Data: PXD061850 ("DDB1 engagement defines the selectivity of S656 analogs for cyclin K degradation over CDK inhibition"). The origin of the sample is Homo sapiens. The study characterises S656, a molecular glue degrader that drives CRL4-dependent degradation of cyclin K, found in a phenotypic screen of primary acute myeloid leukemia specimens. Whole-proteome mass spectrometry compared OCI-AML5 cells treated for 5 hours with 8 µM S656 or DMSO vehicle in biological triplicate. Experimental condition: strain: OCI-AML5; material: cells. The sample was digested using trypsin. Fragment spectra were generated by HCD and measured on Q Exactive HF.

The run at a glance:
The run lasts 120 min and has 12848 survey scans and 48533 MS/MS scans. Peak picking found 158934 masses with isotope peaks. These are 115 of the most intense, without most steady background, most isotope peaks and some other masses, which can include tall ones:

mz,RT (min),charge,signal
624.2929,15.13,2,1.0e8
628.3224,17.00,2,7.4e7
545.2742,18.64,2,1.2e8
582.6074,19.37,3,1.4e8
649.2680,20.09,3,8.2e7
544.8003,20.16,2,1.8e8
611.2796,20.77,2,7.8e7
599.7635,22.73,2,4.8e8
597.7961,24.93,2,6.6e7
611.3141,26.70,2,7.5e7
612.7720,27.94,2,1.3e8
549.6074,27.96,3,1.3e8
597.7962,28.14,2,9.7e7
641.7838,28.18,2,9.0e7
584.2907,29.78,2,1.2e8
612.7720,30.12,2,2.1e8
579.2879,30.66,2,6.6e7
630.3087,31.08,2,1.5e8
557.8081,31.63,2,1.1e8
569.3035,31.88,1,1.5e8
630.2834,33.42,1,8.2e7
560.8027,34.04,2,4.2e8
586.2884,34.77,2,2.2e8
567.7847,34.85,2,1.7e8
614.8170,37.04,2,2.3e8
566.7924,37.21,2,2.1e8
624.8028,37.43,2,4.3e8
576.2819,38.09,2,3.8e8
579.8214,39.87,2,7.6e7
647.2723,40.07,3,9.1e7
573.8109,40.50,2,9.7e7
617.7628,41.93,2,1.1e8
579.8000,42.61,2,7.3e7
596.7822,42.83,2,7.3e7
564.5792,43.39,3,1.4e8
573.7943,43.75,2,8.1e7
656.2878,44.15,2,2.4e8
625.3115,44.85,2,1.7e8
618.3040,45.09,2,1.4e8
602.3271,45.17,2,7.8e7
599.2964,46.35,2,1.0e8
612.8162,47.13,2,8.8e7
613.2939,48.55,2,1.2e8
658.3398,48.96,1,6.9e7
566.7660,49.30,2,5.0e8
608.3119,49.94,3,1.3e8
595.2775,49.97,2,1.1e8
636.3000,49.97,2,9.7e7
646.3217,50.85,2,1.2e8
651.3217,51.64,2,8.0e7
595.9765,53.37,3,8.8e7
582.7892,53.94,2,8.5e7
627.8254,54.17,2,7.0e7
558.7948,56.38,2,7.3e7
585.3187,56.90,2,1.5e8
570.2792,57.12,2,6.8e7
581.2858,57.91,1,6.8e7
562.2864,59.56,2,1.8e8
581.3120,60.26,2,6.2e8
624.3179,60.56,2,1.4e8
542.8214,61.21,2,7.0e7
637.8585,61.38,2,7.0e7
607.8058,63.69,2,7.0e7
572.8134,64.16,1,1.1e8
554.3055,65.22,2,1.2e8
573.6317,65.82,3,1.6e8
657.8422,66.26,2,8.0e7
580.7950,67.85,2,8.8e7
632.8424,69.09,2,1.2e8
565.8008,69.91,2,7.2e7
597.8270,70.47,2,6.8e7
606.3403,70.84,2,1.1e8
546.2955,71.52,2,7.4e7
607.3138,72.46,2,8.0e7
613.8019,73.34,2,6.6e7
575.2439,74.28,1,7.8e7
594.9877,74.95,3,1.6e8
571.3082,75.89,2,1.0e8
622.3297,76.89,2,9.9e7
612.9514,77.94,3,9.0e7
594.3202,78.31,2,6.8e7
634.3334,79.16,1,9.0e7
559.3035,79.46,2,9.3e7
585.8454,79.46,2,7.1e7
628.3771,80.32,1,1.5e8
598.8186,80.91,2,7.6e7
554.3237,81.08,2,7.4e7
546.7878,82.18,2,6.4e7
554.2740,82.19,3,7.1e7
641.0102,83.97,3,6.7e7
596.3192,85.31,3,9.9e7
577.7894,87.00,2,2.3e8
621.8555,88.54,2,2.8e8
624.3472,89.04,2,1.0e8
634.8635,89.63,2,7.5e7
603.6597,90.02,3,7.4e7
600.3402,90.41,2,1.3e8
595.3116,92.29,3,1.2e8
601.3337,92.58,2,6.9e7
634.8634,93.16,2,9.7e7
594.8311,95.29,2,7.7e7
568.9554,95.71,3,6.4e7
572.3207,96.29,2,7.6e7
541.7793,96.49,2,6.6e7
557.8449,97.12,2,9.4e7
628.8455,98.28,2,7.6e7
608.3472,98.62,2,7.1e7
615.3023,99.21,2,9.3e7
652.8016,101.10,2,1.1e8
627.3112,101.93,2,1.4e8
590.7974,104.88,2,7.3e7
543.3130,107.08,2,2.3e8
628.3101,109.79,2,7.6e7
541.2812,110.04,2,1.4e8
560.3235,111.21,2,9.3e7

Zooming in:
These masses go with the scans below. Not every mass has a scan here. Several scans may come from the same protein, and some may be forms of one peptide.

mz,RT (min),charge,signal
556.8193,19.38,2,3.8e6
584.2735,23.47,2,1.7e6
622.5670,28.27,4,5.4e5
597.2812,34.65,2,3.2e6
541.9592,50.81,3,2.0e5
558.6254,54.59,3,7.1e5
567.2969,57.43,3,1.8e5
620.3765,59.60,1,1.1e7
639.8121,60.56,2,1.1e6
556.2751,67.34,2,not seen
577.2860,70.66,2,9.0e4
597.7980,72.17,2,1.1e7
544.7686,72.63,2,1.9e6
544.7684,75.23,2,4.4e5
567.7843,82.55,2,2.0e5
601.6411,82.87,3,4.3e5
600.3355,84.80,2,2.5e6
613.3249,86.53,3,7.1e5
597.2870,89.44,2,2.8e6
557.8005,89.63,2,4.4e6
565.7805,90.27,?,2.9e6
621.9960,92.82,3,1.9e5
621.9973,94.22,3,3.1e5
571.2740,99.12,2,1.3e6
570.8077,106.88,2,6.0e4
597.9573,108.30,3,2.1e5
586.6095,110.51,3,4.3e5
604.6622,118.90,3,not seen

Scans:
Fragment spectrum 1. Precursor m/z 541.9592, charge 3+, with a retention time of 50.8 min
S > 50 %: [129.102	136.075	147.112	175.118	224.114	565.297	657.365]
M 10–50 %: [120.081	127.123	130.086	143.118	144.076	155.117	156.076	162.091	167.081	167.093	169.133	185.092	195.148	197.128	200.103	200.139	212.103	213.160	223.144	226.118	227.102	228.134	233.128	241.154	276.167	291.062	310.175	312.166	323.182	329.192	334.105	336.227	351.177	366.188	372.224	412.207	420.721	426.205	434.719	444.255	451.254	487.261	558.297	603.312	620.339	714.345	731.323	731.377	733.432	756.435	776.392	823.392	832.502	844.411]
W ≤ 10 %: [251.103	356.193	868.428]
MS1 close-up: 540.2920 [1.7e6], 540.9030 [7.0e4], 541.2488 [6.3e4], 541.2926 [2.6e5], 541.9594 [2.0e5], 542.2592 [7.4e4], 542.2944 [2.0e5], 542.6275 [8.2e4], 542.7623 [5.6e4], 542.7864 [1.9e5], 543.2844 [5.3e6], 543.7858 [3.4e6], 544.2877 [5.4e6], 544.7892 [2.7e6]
Peptide matches:
1. (+26)-KLDYGQHVVAGTPGR (confidence 0.75)
Protein: Eukaryotic initiation factor 4A-III (EIF4A3, P38919), if the peptide is right
What each peak is:
175.12	y1
329.19	y3
487.26	y5
558.30	y6
657.37	y7
756.44	y8
155.12	b1
603.31	b5
731.38	b6
366.19	b6++
868.43	b7
434.72	b7++
312.17	y3-NH3
714.35	b6-NH3
426.21	b7-NH3++
127.12	a1
228.13	internal VAG
136.08	Y immonium

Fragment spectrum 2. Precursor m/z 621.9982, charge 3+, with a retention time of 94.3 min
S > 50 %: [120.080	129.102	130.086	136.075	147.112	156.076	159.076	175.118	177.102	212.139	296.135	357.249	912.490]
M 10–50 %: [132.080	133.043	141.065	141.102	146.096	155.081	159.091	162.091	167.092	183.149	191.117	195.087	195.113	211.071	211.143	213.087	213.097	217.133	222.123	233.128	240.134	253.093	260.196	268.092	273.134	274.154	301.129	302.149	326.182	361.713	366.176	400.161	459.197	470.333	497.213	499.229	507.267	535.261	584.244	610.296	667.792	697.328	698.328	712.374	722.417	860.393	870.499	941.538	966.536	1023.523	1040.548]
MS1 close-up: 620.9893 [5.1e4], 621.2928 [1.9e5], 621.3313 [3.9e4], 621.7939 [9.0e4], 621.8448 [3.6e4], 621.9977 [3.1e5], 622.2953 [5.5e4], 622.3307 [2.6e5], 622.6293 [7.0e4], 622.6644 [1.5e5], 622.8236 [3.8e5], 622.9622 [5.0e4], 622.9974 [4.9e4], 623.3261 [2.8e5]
Peptide matches:
1. (+26)-NVTGHYISPFHDIPLK (confidence 0.90)
Protein: Inorganic pyrophosphatase 2, mitochondrial (PPA2, Q9H2U2)
What each peak is:
147.11	y1
260.20	y2
357.25	y3
470.33	y4
722.42	y6
361.71	y6++
966.54	y8
141.07	b1
240.13	b2
535.26	b5
698.33	b6
129.10	y1-H2O
130.09	y1-NH3
222.12	b2-H2O
212.14	a2
507.27	a5
296.14	internal TGH
366.18	internal HDI
400.16	internal FHD
459.20	internal TGHY
497.21	internal PFHD
610.30	internal PFHDI
120.08	F immonium
136.08	Y immonium

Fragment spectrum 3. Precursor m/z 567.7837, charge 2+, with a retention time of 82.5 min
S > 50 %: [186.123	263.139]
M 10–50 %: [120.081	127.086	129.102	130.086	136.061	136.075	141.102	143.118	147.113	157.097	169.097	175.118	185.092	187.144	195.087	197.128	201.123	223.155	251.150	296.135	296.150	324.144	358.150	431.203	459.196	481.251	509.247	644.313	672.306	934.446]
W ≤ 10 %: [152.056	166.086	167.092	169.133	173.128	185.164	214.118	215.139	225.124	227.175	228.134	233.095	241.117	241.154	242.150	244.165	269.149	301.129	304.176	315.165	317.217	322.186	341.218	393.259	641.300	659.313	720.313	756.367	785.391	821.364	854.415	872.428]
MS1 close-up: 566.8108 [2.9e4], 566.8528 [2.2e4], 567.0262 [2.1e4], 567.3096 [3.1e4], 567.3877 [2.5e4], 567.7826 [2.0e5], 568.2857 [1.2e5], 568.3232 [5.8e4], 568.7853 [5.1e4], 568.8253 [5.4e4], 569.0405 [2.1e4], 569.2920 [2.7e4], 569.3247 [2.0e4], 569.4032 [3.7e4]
Peptide matches:
1. NVTGHYISPF (confidence 0.99)
Protein: Inorganic pyrophosphatase 2, mitochondrial (PPA2, Q9H2U2)
What each peak is:
166.09	y1
263.14	y2
214.12	b2
315.17	b3
509.25	b5
672.31	b6
785.39	b7
872.43	b8
854.42	b8-H2O
186.12	a2
481.25	a5
644.31	a6
296.14	internal TGH
358.15	internal GHY
459.20	internal TGHY
120.08	F immonium
136.08	Y immonium

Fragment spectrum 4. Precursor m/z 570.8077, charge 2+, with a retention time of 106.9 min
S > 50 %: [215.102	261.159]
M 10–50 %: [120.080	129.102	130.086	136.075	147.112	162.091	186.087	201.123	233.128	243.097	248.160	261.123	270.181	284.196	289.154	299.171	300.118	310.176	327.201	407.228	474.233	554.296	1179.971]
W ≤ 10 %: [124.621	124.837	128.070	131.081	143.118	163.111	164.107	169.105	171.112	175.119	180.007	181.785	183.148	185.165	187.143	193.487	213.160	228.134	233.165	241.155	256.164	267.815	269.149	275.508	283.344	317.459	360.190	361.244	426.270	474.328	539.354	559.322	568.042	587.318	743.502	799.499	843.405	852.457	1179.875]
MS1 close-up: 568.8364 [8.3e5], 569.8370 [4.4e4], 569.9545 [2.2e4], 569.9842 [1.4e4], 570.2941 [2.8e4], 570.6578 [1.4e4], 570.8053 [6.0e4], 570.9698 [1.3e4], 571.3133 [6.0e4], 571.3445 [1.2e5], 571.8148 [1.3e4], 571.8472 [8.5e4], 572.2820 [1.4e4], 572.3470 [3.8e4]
Peptide matches:
1. (+26)-YVANIFPYK (confidence 0.75)
2. (+26)-YVANLFPYK (confidence 0.15)
The I/L forms fit the peaks equally well.
Protein: Inorganic pyrophosphatase 2, mitochondrial (PPA2, Q9H2U2) (or a close relative)
What each peak is, assuming the first:
147.11	y1
310.18	y2
407.23	y3
554.30	y4
852.46	y7
289.15	b2
360.19	b3
474.23	b4
587.32	b5
129.10	y1-H2O
130.09	y1-NH3
162.09	a1
261.16	a2
559.32	a5
143.12	internal VA-CO
171.11	internal VA
186.09	internal AN
228.13	internal NI
233.13	internal PY-CO
261.12	internal PY
299.17	internal ANI
120.08	F immonium
136.08	Y immonium

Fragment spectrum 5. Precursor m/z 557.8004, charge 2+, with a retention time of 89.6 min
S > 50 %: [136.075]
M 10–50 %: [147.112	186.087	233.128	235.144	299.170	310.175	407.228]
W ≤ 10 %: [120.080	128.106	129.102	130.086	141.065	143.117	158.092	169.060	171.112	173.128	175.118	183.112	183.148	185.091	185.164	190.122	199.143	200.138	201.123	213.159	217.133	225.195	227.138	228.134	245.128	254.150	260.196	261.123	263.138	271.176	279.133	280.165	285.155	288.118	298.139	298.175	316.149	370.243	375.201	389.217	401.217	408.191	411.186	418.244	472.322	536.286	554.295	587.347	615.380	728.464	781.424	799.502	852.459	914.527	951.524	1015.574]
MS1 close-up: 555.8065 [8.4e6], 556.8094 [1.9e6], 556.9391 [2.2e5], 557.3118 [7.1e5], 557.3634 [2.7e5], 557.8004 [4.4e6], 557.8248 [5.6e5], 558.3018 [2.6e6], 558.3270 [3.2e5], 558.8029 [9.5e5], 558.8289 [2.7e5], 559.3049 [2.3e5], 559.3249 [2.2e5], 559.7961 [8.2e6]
Peptide matches:
1. YVANIFPYK (confidence 0.60)
2. YVANLFPYK (confidence 0.40)
The I/L forms fit the peaks equally well.
Protein: Inorganic pyrophosphatase 2, mitochondrial (PPA2, Q9H2U2) (or a close relative)
What each peak is, assuming the first:
147.11	y1
310.18	y2
407.23	y3
554.30	y4
781.42	y6
852.46	y7
951.52	y8
263.14	b2
129.10	y1-H2O
130.09	y1-NH3
389.22	y3-H2O
536.29	y4-H2O
245.13	b2-H2O
235.14	a2
143.12	internal VA-CO
158.09	internal AN-CO
171.11	internal VA
186.09	internal AN
200.14	internal NI-CO
228.13	internal NI
233.13	internal PY-CO
261.12	internal PY
285.16	internal VAN
299.17	internal ANI
375.20	internal NIF
408.19	internal FPY
120.08	F immonium
136.08	Y immonium
Probable second peptide in the scan: VTDAIVLLDR, 2+, precursor 557.83. Ions: y1 175.12, b2 201.12, b3 316.15, y5 615.38, y6 728.46, y7 799.50, y8 914.53, y9 1015.57

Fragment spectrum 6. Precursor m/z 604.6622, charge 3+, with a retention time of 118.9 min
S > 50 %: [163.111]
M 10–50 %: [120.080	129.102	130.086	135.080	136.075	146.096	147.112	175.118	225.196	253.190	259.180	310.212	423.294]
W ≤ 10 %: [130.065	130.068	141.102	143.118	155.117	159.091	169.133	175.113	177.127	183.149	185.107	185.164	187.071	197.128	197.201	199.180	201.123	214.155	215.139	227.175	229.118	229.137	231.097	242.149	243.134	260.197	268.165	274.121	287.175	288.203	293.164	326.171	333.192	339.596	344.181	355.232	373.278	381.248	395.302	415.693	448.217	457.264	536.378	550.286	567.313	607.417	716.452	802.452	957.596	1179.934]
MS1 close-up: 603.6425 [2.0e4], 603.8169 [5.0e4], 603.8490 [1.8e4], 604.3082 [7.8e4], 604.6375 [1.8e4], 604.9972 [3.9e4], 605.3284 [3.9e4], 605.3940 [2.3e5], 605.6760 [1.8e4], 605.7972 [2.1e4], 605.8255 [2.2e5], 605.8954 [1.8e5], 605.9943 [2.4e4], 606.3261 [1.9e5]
Peptide matches:
1. (+26)-ILGILALIDEGETDWK (confidence 0.85)
Protein: Inorganic pyrophosphatase 2, mitochondrial (PPA2, Q9H2U2)
What each peak is:
147.11	y1
333.19	y2
448.22	y3
253.19	b2
310.21	b3
423.29	b4
536.38	b5
607.42	b6
129.10	y1-H2O
130.09	y1-NH3
225.20	a2
395.30	a4
355.23	internal GILA
159.09	W immonium

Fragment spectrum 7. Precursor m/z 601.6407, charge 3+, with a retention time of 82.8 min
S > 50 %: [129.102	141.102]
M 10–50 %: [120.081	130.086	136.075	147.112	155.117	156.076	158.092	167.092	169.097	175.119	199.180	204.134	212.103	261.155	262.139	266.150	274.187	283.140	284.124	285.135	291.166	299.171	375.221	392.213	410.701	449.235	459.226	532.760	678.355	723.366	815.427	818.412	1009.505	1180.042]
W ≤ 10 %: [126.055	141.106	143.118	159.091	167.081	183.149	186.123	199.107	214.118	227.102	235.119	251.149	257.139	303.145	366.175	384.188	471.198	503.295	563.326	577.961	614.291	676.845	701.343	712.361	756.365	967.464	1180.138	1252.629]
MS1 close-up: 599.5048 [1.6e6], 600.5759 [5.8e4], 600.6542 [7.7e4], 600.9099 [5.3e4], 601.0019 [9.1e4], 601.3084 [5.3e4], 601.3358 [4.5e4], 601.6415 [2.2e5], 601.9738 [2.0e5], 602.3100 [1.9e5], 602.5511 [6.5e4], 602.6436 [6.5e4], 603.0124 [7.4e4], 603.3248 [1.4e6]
Peptide matches:
1. APPNATLEH(cam)FYLTSGK (confidence 0.75)
Protein: Ceramide synthase 2 (CERS2, Q96G23), if the peptide is right
What each peak is:
147.11	y1
204.13	y2
291.17	y3
392.21	y4
815.43	y7
1009.51	y8
676.85	y11++
712.36	y12++
577.96	y15+++
169.10	b2
266.15	b3
129.10	y1-H2O
130.09	y1-NH3
186.12	y2-H2O
141.10	a2
283.14	internal PNA
384.19	internal PNAT
471.20	internal EH(cam)F
120.08	F immonium
136.08	Y immonium

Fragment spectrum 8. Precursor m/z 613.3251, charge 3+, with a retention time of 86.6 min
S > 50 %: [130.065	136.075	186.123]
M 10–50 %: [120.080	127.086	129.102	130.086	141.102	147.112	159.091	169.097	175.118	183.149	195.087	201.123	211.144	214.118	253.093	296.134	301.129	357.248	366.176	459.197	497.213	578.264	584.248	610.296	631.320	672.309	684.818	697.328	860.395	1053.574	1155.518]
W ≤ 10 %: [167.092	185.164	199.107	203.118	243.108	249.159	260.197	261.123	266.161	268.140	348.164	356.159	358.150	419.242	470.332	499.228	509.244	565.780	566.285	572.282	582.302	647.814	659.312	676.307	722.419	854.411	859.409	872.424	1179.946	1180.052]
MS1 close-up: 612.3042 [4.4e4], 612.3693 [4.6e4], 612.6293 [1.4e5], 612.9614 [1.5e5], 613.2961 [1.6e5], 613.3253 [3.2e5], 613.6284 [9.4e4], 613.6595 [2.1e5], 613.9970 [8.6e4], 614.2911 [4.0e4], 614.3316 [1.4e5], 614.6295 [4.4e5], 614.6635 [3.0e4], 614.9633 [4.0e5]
Compared with scan 2, this peptide measures about 26.02 Da lighter. The peaks in common include scan 2's y1, y2, y3, y4 and y6. Shifted by that mass: that scan's b2 to 214.12, b5 to 509.24, b6 to 672.31.
Peptide matches:
1. NVTGHYISPFHDIPLK (confidence 0.99)
Protein: Inorganic pyrophosphatase 2, mitochondrial (PPA2, Q9H2U2)
What each peak is:
147.11	y1
260.20	y2
357.25	y3
470.33	y4
722.42	y6
1053.57	y9
214.12	b2
509.24	b5
672.31	b6
872.42	b8
684.82	b12++
129.10	y1-H2O
130.09	y1-NH3
854.41	b8-H2O
676.31	b12-NH3++
186.12	a2
296.13	internal TGH
358.15	internal GHY
366.18	internal HDI
459.20	internal TGHY
497.21	internal PFHD
610.30	internal PFHDI
120.08	F immonium
136.08	Y immonium

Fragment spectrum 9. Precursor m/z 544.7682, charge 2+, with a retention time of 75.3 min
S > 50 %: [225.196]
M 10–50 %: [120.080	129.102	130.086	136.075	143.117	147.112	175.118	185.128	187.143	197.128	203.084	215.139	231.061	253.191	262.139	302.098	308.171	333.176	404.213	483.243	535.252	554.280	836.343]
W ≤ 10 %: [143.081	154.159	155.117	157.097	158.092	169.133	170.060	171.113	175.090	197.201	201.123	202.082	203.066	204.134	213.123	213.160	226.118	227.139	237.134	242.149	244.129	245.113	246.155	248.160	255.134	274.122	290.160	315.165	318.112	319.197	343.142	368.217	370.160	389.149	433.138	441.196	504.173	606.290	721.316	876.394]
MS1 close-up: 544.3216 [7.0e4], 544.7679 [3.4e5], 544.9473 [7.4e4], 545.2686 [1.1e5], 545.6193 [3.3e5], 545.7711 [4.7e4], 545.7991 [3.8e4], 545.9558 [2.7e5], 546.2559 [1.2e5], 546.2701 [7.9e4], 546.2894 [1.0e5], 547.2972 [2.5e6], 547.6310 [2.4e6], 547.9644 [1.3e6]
Peptide matches:
1. (+26)-LLDDAMAADK (confidence 0.90)
Protein: Glyoxalase domain-containing protein 4 (GLOD4, Q9HC38)
What each peak is:
147.11	y1
262.14	y2
333.18	y3
404.21	y4
535.25	y5
606.29	y6
721.32	y7
836.34	y8
253.19	b2
368.22	b3
483.24	b4
554.28	b5
129.10	y1-H2O
130.09	y1-NH3
244.13	y2-H2O
245.11	y2-NH3
315.17	y3-H2O
225.20	a2
143.08	internal AA
175.09	internal AM-CO
203.07	internal DD-CO
203.08	internal AM
231.06	internal DD
274.12	internal AMA
302.10	internal DDA
318.11	internal DAM
389.15	internal DAMA
433.14	internal DDAM

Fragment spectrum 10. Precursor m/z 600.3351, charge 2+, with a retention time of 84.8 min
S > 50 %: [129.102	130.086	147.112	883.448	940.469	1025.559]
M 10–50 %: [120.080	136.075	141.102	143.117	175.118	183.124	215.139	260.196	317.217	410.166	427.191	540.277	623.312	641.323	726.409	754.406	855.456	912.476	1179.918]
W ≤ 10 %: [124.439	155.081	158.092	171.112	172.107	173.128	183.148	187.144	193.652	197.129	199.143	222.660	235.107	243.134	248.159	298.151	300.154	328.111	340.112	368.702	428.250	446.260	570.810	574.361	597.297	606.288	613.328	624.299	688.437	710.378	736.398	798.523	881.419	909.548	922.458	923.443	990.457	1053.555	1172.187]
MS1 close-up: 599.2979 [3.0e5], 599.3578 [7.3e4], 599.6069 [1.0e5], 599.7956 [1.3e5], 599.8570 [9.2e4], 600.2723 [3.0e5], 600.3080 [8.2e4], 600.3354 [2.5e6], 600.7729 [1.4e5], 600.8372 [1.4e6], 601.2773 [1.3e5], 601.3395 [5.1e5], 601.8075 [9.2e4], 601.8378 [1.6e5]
Peptide matches:
1. (+26)-RDELTLEGIK (confidence 0.85)
Protein: Eukaryotic initiation factor 4A-III (EIF4A3, P38919)
What each peak is:
147.11	y1
260.20	y2
317.22	y3
446.26	y4
183.12	b1
298.15	b2
427.19	b3
540.28	b4
641.32	b5
754.41	b6
883.45	b7
940.47	b8
1053.56	b9
129.10	y1-H2O
130.09	y1-NH3
428.25	y4-H2O
410.17	b3-NH3
623.31	b5-H2O
624.30	b5-NH3
736.40	b6-H2O
368.70	b6-H2O++
922.46	b8-H2O
923.44	b8-NH3
613.33	a5
726.41	a6
855.46	a7
912.48	a8
1025.56	a9
143.12	internal GI-CO
171.11	internal GI
187.14	internal LT-CO
197.13	internal LT-H2O
215.14	internal LT
243.13	internal EL
300.15	internal LEG

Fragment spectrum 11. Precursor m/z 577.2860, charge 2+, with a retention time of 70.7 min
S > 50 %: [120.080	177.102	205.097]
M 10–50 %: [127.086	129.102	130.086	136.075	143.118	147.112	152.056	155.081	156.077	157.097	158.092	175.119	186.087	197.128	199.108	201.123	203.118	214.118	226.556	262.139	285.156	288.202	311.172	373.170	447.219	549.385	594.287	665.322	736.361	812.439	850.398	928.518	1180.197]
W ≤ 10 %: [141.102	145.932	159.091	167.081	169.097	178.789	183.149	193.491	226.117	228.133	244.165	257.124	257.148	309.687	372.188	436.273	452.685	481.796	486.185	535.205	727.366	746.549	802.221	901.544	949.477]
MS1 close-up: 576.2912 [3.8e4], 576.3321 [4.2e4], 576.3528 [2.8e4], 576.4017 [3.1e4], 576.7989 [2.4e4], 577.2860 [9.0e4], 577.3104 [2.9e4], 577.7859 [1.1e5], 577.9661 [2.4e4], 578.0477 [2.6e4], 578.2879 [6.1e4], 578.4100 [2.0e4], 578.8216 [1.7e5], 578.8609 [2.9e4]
Peptide matches:
1. GFVNAAFGQDK (confidence 0.99)
Protein: 26S proteasome non-ATPase regulatory subunit 2 (PSMD2, Q13200)
What each peak is:
147.11	y1
262.14	y2
447.22	y4
594.29	y5
665.32	y6
736.36	y7
850.40	y8
949.48	y9
205.10	b2
129.10	y1-H2O
130.09	y1-NH3
372.19	y3-H2O
373.17	y3-NH3
177.10	a2
158.09	internal NA-CO
186.09	internal NA
214.12	internal VN
257.12	internal NAA
285.16	internal VNA
120.08	F immonium

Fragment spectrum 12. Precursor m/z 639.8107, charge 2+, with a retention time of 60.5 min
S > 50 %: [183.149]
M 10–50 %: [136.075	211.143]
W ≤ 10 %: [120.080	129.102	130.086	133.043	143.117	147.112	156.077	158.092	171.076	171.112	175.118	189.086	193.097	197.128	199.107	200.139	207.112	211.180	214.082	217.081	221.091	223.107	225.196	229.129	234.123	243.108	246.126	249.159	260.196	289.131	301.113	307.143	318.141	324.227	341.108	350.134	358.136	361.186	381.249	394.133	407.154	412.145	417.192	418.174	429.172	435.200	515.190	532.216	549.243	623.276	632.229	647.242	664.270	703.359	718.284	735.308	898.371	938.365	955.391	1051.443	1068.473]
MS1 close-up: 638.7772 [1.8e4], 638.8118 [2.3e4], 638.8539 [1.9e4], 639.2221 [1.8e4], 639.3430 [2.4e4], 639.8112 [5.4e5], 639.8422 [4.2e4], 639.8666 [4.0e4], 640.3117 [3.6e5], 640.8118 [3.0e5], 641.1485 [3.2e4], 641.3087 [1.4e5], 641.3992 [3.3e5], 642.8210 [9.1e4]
Peptide matches:
1. (+26)-ALLGYADNQC(cam)K (confidence 0.85)
Protein: Glyoxalase domain-containing protein 4 (GLOD4, Q9HC38)
What each peak is:
147.11	y1
307.14	y2
435.20	y3
549.24	y4
664.27	y5
735.31	y6
898.37	y7
955.39	y8
1068.47	y9
211.14	b2
324.23	b3
381.25	b4
129.10	y1-H2O
130.09	y1-NH3
289.13	y2-H2O
417.19	y3-H2O
418.17	y3-NH3
532.22	y4-NH3
647.24	y5-NH3
718.28	y6-NH3
938.37	y8-NH3
1051.44	y9-NH3
183.15	a2
143.12	internal LG-CO
171.11	internal LG
193.10	internal GY-CO
221.09	internal GY
243.11	internal NQ
301.11	internal ADN
350.13	internal YAD
358.14	internal DNQ
407.15	internal GYAD
429.17	internal ADNQ
133.04	C(cam) immonium
136.08	Y immonium

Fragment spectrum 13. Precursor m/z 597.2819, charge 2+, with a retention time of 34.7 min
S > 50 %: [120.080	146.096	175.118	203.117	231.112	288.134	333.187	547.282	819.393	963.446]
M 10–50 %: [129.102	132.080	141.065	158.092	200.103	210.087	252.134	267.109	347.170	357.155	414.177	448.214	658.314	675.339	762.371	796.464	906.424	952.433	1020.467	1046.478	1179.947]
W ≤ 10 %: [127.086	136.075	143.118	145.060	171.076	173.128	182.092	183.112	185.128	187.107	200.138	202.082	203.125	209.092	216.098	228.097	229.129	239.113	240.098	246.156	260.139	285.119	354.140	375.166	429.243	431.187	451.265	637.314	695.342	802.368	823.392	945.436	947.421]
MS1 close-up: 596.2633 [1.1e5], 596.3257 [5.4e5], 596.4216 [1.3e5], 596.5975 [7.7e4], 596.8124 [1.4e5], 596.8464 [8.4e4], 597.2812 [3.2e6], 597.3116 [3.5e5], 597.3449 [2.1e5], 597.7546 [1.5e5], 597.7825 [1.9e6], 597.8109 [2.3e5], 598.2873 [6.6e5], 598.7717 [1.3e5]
Peptide matches:
1. (+26)-FGGSGSQVDSAR (confidence 0.85)
Protein: 26S proteasome non-ATPase regulatory subunit 2 (PSMD2, Q13200)
What each peak is:
175.12	y1
246.16	y2
333.19	y3
448.21	y4
547.28	y5
675.34	y6
762.37	y7
819.39	y8
906.42	y9
963.45	y10
1020.47	y11
231.11	b2
288.13	b3
375.17	b4
158.09	y1-NH3
229.13	y2-NH3
431.19	y4-NH3
658.31	y6-NH3
802.37	y8-NH3
945.44	y10-H2O
357.16	b4-H2O
414.18	b5-H2O
146.10	a1
203.12	a2
260.14	a3
347.17	a4
145.06	internal GS
202.08	internal GGS
216.10	internal SQ
120.08	F immonium

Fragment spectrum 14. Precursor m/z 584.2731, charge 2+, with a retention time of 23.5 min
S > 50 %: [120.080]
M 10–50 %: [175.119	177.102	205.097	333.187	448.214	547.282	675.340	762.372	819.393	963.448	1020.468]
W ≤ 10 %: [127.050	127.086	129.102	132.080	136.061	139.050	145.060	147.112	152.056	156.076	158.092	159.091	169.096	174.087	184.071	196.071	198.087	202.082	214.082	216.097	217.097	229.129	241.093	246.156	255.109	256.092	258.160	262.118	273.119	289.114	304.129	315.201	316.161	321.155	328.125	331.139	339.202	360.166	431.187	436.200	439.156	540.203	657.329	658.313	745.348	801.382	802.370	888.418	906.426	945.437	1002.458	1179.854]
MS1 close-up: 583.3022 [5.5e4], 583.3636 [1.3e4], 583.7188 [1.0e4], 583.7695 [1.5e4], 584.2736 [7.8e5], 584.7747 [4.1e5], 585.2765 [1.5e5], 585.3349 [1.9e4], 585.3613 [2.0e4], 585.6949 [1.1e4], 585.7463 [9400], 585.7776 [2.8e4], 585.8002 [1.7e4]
Compared with scan 13, this peptide measures about 26.02 Da lighter. The peaks in common include that scan's y4, y5, y6, y7, y8, y9, y10 and y11. Shifted by that mass: that scan's b2 to 205.10, b3 to 262.12.
Peptide matches:
1. FGGSGSQVDSAR (confidence 0.99)
Protein: 26S proteasome non-ATPase regulatory subunit 2 (PSMD2, Q13200)
What each peak is:
175.12	y1
246.16	y2
333.19	y3
448.21	y4
547.28	y5
675.34	y6
762.37	y7
819.39	y8
906.43	y9
963.45	y10
1020.47	y11
205.10	b2
262.12	b3
158.09	y1-NH3
229.13	y2-NH3
316.16	y3-NH3
431.19	y4-NH3
657.33	y6-H2O
658.31	y6-NH3
745.35	y7-NH3
801.38	y8-H2O
802.37	y8-NH3
888.42	y9-H2O
945.44	y10-H2O
1002.46	y11-H2O
331.14	b4-H2O
177.10	a2
127.05	internal GS-H2O
145.06	internal GS
184.07	internal GGS-H2O
198.09	internal SQ-H2O
202.08	internal GGS
216.10	internal SQ
255.11	internal GSQ-H2O
273.12	internal GSQ
289.11	internal GSGS
120.08	F immonium

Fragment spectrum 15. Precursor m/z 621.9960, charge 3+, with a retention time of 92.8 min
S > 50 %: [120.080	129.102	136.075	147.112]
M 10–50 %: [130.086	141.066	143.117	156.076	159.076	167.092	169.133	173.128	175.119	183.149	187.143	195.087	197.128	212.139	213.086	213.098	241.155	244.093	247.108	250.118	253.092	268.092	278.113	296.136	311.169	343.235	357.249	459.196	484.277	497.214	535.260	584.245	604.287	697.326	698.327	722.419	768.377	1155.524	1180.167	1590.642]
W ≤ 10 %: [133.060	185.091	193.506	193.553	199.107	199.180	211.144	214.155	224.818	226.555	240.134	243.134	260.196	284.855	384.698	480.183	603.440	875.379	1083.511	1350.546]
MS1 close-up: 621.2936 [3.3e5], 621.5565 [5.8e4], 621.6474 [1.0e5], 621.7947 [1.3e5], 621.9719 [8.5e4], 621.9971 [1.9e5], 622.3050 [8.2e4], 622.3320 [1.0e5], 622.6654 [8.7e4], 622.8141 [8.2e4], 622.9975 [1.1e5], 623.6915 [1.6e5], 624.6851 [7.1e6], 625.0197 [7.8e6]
Same precursor as scan 2. Recurring here: that scan's b1, b2, b5, b6, y1, y2, y3 and y6.
Peptide matches:
1. (+26)-NVTGHYISPFHDIPLK (confidence 0.90)
Protein: Inorganic pyrophosphatase 2, mitochondrial (PPA2, Q9H2U2)
What each peak is:
147.11	y1
260.20	y2
357.25	y3
722.42	y6
141.07	b1
240.13	b2
535.26	b5
698.33	b6
129.10	y1-H2O
130.09	y1-NH3
212.14	a2
296.14	internal TGH
459.20	internal TGHY
497.21	internal PFHD
120.08	F immonium
136.08	Y immonium

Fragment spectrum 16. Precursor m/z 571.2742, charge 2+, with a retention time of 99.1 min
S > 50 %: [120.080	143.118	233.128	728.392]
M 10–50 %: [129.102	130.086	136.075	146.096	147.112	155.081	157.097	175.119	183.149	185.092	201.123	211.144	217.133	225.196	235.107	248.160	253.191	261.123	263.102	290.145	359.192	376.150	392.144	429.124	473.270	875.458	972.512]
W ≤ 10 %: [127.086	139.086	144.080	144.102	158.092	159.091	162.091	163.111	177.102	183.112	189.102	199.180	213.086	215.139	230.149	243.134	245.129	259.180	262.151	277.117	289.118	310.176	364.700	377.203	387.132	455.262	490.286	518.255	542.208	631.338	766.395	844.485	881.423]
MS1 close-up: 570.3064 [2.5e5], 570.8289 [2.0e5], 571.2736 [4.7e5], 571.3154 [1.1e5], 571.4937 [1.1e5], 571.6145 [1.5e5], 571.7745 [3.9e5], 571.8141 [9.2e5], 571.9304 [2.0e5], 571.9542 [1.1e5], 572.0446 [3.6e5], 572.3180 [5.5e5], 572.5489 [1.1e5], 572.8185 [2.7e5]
Peptide matches:
1. (+26)-SFDFEIETK (confidence 0.85)
Protein: FACT complex subunit SSRP1 (SSRP1, Q08945)
What each peak is:
147.11	y1
248.16	y2
377.20	y3
490.29	y4
766.40	y6
881.42	y7
261.12	b2
376.15	b3
129.10	y1-H2O
130.09	y1-NH3
230.15	y2-H2O
359.19	y3-H2O
233.13	a2
392.14	internal DFE
120.08	F immonium

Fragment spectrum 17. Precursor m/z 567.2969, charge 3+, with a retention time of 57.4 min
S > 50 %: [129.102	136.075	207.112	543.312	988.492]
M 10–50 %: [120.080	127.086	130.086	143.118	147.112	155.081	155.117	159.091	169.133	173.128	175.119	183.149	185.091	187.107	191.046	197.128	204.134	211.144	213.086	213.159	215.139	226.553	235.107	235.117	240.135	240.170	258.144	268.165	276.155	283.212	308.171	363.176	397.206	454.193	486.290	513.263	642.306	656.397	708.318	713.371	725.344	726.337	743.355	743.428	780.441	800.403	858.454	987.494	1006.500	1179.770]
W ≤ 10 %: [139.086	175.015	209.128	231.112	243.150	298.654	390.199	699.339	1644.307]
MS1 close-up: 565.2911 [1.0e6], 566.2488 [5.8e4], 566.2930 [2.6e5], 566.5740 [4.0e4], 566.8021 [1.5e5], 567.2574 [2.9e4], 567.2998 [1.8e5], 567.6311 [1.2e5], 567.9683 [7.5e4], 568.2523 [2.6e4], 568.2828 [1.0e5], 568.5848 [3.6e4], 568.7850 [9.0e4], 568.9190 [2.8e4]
Peptide matches:
1. (+26)-KKDDETVDSLGPLEK (confidence 0.85)
Protein: Cell division cycle protein 23 homolog (CDC23, Q9UJX2)
What each peak is:
147.11	y1
276.16	y2
486.29	y4
543.31	y5
656.40	y6
743.43	y7
858.45	y8
155.12	b1
283.21	b2
513.26	b4
642.31	b5
743.36	b6
129.10	y1-H2O
130.09	y1-NH3
258.14	y2-H2O
725.34	b6-H2O
363.18	b6-H2O++
268.17	internal LGP
397.21	internal GPLE

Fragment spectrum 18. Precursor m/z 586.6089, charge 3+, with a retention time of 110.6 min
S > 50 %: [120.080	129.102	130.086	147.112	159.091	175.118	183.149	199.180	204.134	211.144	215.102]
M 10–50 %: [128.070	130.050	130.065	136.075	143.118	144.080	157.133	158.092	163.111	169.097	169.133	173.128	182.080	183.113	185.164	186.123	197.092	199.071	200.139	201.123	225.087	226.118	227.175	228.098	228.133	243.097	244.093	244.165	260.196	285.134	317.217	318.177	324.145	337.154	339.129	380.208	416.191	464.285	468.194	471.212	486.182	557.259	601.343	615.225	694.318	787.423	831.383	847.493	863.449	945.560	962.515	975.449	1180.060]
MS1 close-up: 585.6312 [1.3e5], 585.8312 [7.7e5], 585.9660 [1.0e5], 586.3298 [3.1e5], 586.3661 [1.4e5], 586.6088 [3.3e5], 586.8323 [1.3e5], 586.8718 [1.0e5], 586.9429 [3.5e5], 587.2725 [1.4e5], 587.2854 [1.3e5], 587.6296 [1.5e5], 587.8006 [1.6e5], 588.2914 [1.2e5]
Peptide matches:
1. (+26)-ESNEEEQVWHFLGK (confidence 0.85)
Protein: Inorganic pyrophosphatase 2, mitochondrial (PPA2, Q9H2U2)
What each peak is:
147.11	y1
204.13	y2
317.22	y3
464.29	y4
601.34	y5
787.42	y6
243.10	b2
486.18	b4
615.23	b5
129.10	y1-H2O
130.09	y1-NH3
186.12	y2-H2O
225.09	b2-H2O
339.13	b3-H2O
128.07	a1
215.10	a2
318.18	internal FLG
471.21	internal WHF
120.08	F immonium
159.09	W immonium

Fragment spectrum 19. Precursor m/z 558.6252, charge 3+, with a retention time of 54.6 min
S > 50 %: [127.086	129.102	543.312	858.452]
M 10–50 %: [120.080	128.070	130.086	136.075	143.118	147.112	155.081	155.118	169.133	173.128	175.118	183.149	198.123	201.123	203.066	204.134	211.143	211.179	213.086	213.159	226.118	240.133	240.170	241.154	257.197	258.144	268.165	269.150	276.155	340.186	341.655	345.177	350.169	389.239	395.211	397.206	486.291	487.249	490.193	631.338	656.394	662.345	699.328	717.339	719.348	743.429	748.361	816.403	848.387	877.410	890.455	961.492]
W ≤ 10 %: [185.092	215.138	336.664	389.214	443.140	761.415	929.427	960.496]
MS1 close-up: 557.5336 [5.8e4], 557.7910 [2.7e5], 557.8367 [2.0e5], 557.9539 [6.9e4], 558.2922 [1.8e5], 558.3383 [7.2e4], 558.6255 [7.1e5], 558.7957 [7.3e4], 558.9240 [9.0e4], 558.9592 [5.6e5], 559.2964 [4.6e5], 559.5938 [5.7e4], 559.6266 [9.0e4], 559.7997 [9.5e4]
Compared with scan 17, this peptide measures about 26.02 Da lighter. The peaks in common include scan 17's y1, y2, y4, y5, y6, y7 and y8. Moved by the same mass: scan 17's b2 to 257.20, b4 to 487.25, b6 to 717.34.
Peptide matches:
1. KKDDETVDSLGPLEK (confidence 0.99)
Protein: Cell division cycle protein 23 homolog (CDC23, Q9UJX2)
What each peak is:
147.11	y1
276.16	y2
389.24	y3
486.29	y4
543.31	y5
656.39	y6
743.43	y7
858.45	y8
257.20	b2
129.10	b2++
487.25	b4
717.34	b6
816.40	b7
130.09	y1-NH3
258.14	y2-H2O
240.17	b2-NH3
699.33	b6-H2O
350.17	b6-H2O++
127.09	internal GP-CO
155.08	internal GP
173.13	internal TV-CO
183.15	internal PL-CO
201.12	internal TV
203.07	internal DS
211.14	internal PL
268.17	internal LGP
340.19	internal PLE
397.21	internal GPLE

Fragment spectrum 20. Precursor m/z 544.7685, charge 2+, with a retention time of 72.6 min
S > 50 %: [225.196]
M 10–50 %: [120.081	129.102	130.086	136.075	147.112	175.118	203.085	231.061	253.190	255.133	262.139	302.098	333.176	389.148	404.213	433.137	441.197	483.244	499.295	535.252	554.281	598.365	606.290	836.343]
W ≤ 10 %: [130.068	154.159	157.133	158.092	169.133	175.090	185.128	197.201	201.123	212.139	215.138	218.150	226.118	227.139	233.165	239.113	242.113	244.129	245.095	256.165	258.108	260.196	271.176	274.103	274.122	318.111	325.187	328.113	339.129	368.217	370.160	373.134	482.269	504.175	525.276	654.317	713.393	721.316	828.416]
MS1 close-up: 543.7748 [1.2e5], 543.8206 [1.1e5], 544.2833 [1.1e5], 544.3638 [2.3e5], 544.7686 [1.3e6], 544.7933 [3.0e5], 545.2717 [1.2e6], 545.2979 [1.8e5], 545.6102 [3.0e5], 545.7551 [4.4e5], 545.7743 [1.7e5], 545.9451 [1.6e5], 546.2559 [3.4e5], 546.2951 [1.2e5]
The same precursor as scan 9, but 3 min earlier. The peaks in common include that scan's y1, y2, y3, y4, y5, y6, y7 and y8.
Peptide matches:
1. (+26)-LLDDAMAADK (confidence 0.90)
Protein: Glyoxalase domain-containing protein 4 (GLOD4, Q9HC38)
What each peak is:
147.11	y1
262.14	y2
333.18	y3
404.21	y4
535.25	y5
606.29	y6
721.32	y7
836.34	y8
253.19	b2
368.22	b3
483.24	b4
554.28	b5
129.10	y1-H2O
130.09	y1-NH3
244.13	y2-H2O
225.20	a2
175.09	internal AM-CO
203.09	internal AM
231.06	internal DD
258.11	internal AAD
274.12	internal AMA
302.10	internal DDA
318.11	internal DAM
389.15	internal DAMA
433.14	internal DDAM

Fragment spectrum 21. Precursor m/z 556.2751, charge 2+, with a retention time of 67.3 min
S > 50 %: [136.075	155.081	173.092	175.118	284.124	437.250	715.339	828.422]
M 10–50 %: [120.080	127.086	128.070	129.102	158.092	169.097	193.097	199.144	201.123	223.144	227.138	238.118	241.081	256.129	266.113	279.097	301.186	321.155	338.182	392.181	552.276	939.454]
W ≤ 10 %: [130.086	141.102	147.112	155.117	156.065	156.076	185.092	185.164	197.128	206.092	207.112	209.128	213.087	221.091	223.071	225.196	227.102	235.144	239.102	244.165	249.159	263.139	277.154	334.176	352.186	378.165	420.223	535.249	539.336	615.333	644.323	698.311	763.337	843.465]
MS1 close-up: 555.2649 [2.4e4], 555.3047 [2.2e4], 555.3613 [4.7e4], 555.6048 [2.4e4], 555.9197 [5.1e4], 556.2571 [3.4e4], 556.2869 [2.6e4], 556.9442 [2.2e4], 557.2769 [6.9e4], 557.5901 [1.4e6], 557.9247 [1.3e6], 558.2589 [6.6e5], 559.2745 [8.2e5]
Peptide matches:
1. (+26)-EQIYDVYR (confidence 0.90)
Protein: Eukaryotic initiation factor 4A-III (EIF4A3, P38919)
What each peak is:
175.12	y1
338.18	y2
437.25	y3
552.28	y4
715.34	y5
828.42	y6
156.07	b1
284.12	b2
158.09	y1-NH3
321.16	y2-NH3
420.22	y3-NH3
535.25	y4-NH3
698.31	y5-NH3
939.45	y7-NH3
266.11	b2-H2O
128.07	a1
256.13	a2
235.14	internal VY-CO
249.16	internal IY-CO
263.14	internal VY
277.15	internal IY
279.10	internal YD
378.17	internal YDV
392.18	internal IYD
136.08	Y immonium

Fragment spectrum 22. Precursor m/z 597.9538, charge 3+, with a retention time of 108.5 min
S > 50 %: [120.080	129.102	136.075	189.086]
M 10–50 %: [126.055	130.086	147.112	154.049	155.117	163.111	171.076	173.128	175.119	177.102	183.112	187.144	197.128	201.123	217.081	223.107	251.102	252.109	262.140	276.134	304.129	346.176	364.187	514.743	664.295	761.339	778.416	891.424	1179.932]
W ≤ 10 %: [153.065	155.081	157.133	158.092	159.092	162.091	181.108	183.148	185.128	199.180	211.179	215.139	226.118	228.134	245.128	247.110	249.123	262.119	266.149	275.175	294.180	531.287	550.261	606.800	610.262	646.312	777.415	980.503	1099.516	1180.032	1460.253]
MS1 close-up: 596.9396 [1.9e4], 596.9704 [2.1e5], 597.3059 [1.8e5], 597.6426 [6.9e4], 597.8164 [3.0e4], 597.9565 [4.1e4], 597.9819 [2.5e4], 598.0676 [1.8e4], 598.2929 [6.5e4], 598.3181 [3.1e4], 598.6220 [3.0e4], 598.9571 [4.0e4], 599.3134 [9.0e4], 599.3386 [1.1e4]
Peptide matches:
1. SELSYLAHNLC(cam)EIDK (confidence 0.90)
Protein: Cell division cycle protein 23 homolog (CDC23, Q9UJX2)
What each peak is:
147.11	y1
262.14	y2
664.30	y5
891.42	y7
514.74	y8++
1099.52	y9
550.26	y9++
606.80	y10++
217.08	b2
129.10	y1-H2O
130.09	y1-NH3
189.09	a2
346.18	internal LSY-H2O
364.19	internal LSY
136.08	Y immonium

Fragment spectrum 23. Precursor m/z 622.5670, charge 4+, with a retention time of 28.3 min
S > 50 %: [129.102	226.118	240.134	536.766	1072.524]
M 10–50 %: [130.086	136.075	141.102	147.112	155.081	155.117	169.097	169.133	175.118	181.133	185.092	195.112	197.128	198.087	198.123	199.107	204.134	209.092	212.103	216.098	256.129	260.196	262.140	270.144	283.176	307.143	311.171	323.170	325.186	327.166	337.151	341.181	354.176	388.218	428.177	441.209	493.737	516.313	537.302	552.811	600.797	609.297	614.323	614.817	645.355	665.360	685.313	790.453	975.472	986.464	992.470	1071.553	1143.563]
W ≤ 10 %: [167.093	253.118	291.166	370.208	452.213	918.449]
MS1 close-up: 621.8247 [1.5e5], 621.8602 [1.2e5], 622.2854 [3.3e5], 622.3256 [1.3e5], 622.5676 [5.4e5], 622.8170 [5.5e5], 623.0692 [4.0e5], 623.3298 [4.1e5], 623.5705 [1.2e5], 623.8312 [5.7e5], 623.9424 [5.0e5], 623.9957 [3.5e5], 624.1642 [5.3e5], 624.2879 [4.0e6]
Peptide matches:
1. (+26)-DKAPVQPQQSPAAAPGGTDEKPSGK (confidence 0.90)
Protein: 26S proteasome non-ATPase regulatory subunit 2 (PSMD2, Q13200)
What each peak is:
147.11	y1
204.13	y2
291.17	y3
388.22	y4
516.31	y5
645.36	y6
918.45	y9
975.47	y10
1072.52	y11
536.77	y11++
1143.56	y12
270.14	b2
341.18	b3
537.30	b5
665.36	b6
986.46	b20++
129.10	y1-H2O
130.09	y1-NH3
370.21	y4-H2O
253.12	b2-NH3
323.17	b3-H2O
198.09	internal GGT-H2O
212.10	internal PGG
216.10	internal GGT
226.12	internal APG
240.13	internal PAA
256.13	internal SPA
311.17	internal PAAA
325.19	internal PVQ
327.17	internal SPAA
354.18	internal QPQ
428.18	internal PGGTD
441.21	internal PQQS
609.30	internal PQQSPA

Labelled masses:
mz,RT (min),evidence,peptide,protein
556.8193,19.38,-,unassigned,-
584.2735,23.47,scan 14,FGGSGSQVDSAR,PSMD2
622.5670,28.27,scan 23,(+26)-DKAPVQPQQSPAAAPGGTDEKPSGK,PSMD2
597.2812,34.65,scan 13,(+26)-FGGSGSQVDSAR,PSMD2
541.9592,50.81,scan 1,(+26)-KLDYGQHVVAGTPGR (uncertain),"EIF4A3, if the peptide is right"
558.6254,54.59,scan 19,KKDDETVDSLGPLEK,CDC23
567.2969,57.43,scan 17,(+26)-KKDDETVDSLGPLEK,CDC23
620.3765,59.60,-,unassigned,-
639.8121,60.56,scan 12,(+26)-ALLGYADNQC(cam)K,GLOD4
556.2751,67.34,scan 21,(+26)-EQIYDVYR,EIF4A3
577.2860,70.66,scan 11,GFVNAAFGQDK,PSMD2
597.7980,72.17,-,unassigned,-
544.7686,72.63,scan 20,(+26)-LLDDAMAADK,GLOD4
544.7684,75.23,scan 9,(+26)-LLDDAMAADK,GLOD4
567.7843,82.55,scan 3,NVTGHYISPF,PPA2
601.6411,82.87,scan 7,APPNATLEH(cam)FYLTSGK (uncertain),"CERS2, if the peptide is right"
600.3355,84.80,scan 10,(+26)-RDELTLEGIK,EIF4A3
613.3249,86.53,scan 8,NVTGHYISPFHDIPLK,PPA2
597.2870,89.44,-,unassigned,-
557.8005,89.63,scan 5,YVANIFPYK (I or L uncertain),PPA2 (or a close relative)
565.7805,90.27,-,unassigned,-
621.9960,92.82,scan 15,(+26)-NVTGHYISPFHDIPLK,PPA2
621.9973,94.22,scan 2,(+26)-NVTGHYISPFHDIPLK,PPA2
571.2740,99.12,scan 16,(+26)-SFDFEIETK,SSRP1
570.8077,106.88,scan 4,(+26)-YVANIFPYK (I or L uncertain),PPA2 (or a close relative)
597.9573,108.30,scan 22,SELSYLAHNLC(cam)EIDK,CDC23
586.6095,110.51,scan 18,(+26)-ESNEEEQVWHFLGK,PPA2
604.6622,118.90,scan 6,(+26)-ILGILALIDEGETDWK,PPA2

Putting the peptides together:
- Scans 2, 3, 4, 5, 6, 8, 15 and 18: 5 peptides of Inorganic pyrophosphatase 2, mitochondrial (PPA2, Q9H2U2). These scans cover residues 54-69, 128-136, 188-203 and 321-334 of its 334 residues. 1 of the peptides could also come from a close relative.
- Scans 9, 12 and 20: 2 peptides of Glyoxalase domain-containing protein 4 (GLOD4, Q9HC38). These scans cover residues 188-198 and 289-298 of its 313 residues.
- Scans 10 and 21: 2 peptides of Eukaryotic initiation factor 4A-III (EIF4A3, P38919). These scans cover residues 199-206 and 243-252 of its 411 residues. Scan 1 may belong here too.
- Scans 11, 13, 14 and 23: 3 peptides of 26S proteasome non-ATPase regulatory subunit 2 (PSMD2, Q13200). These scans cover residues 7-31, 358-369 and 379-389 of its 908 residues.
- Scans 17, 19 and 22: 2 peptides of Cell division cycle protein 23 homolog (CDC23, Q9UJX2). These scans cover residues 129-143 and 314-328 of its 597 residues.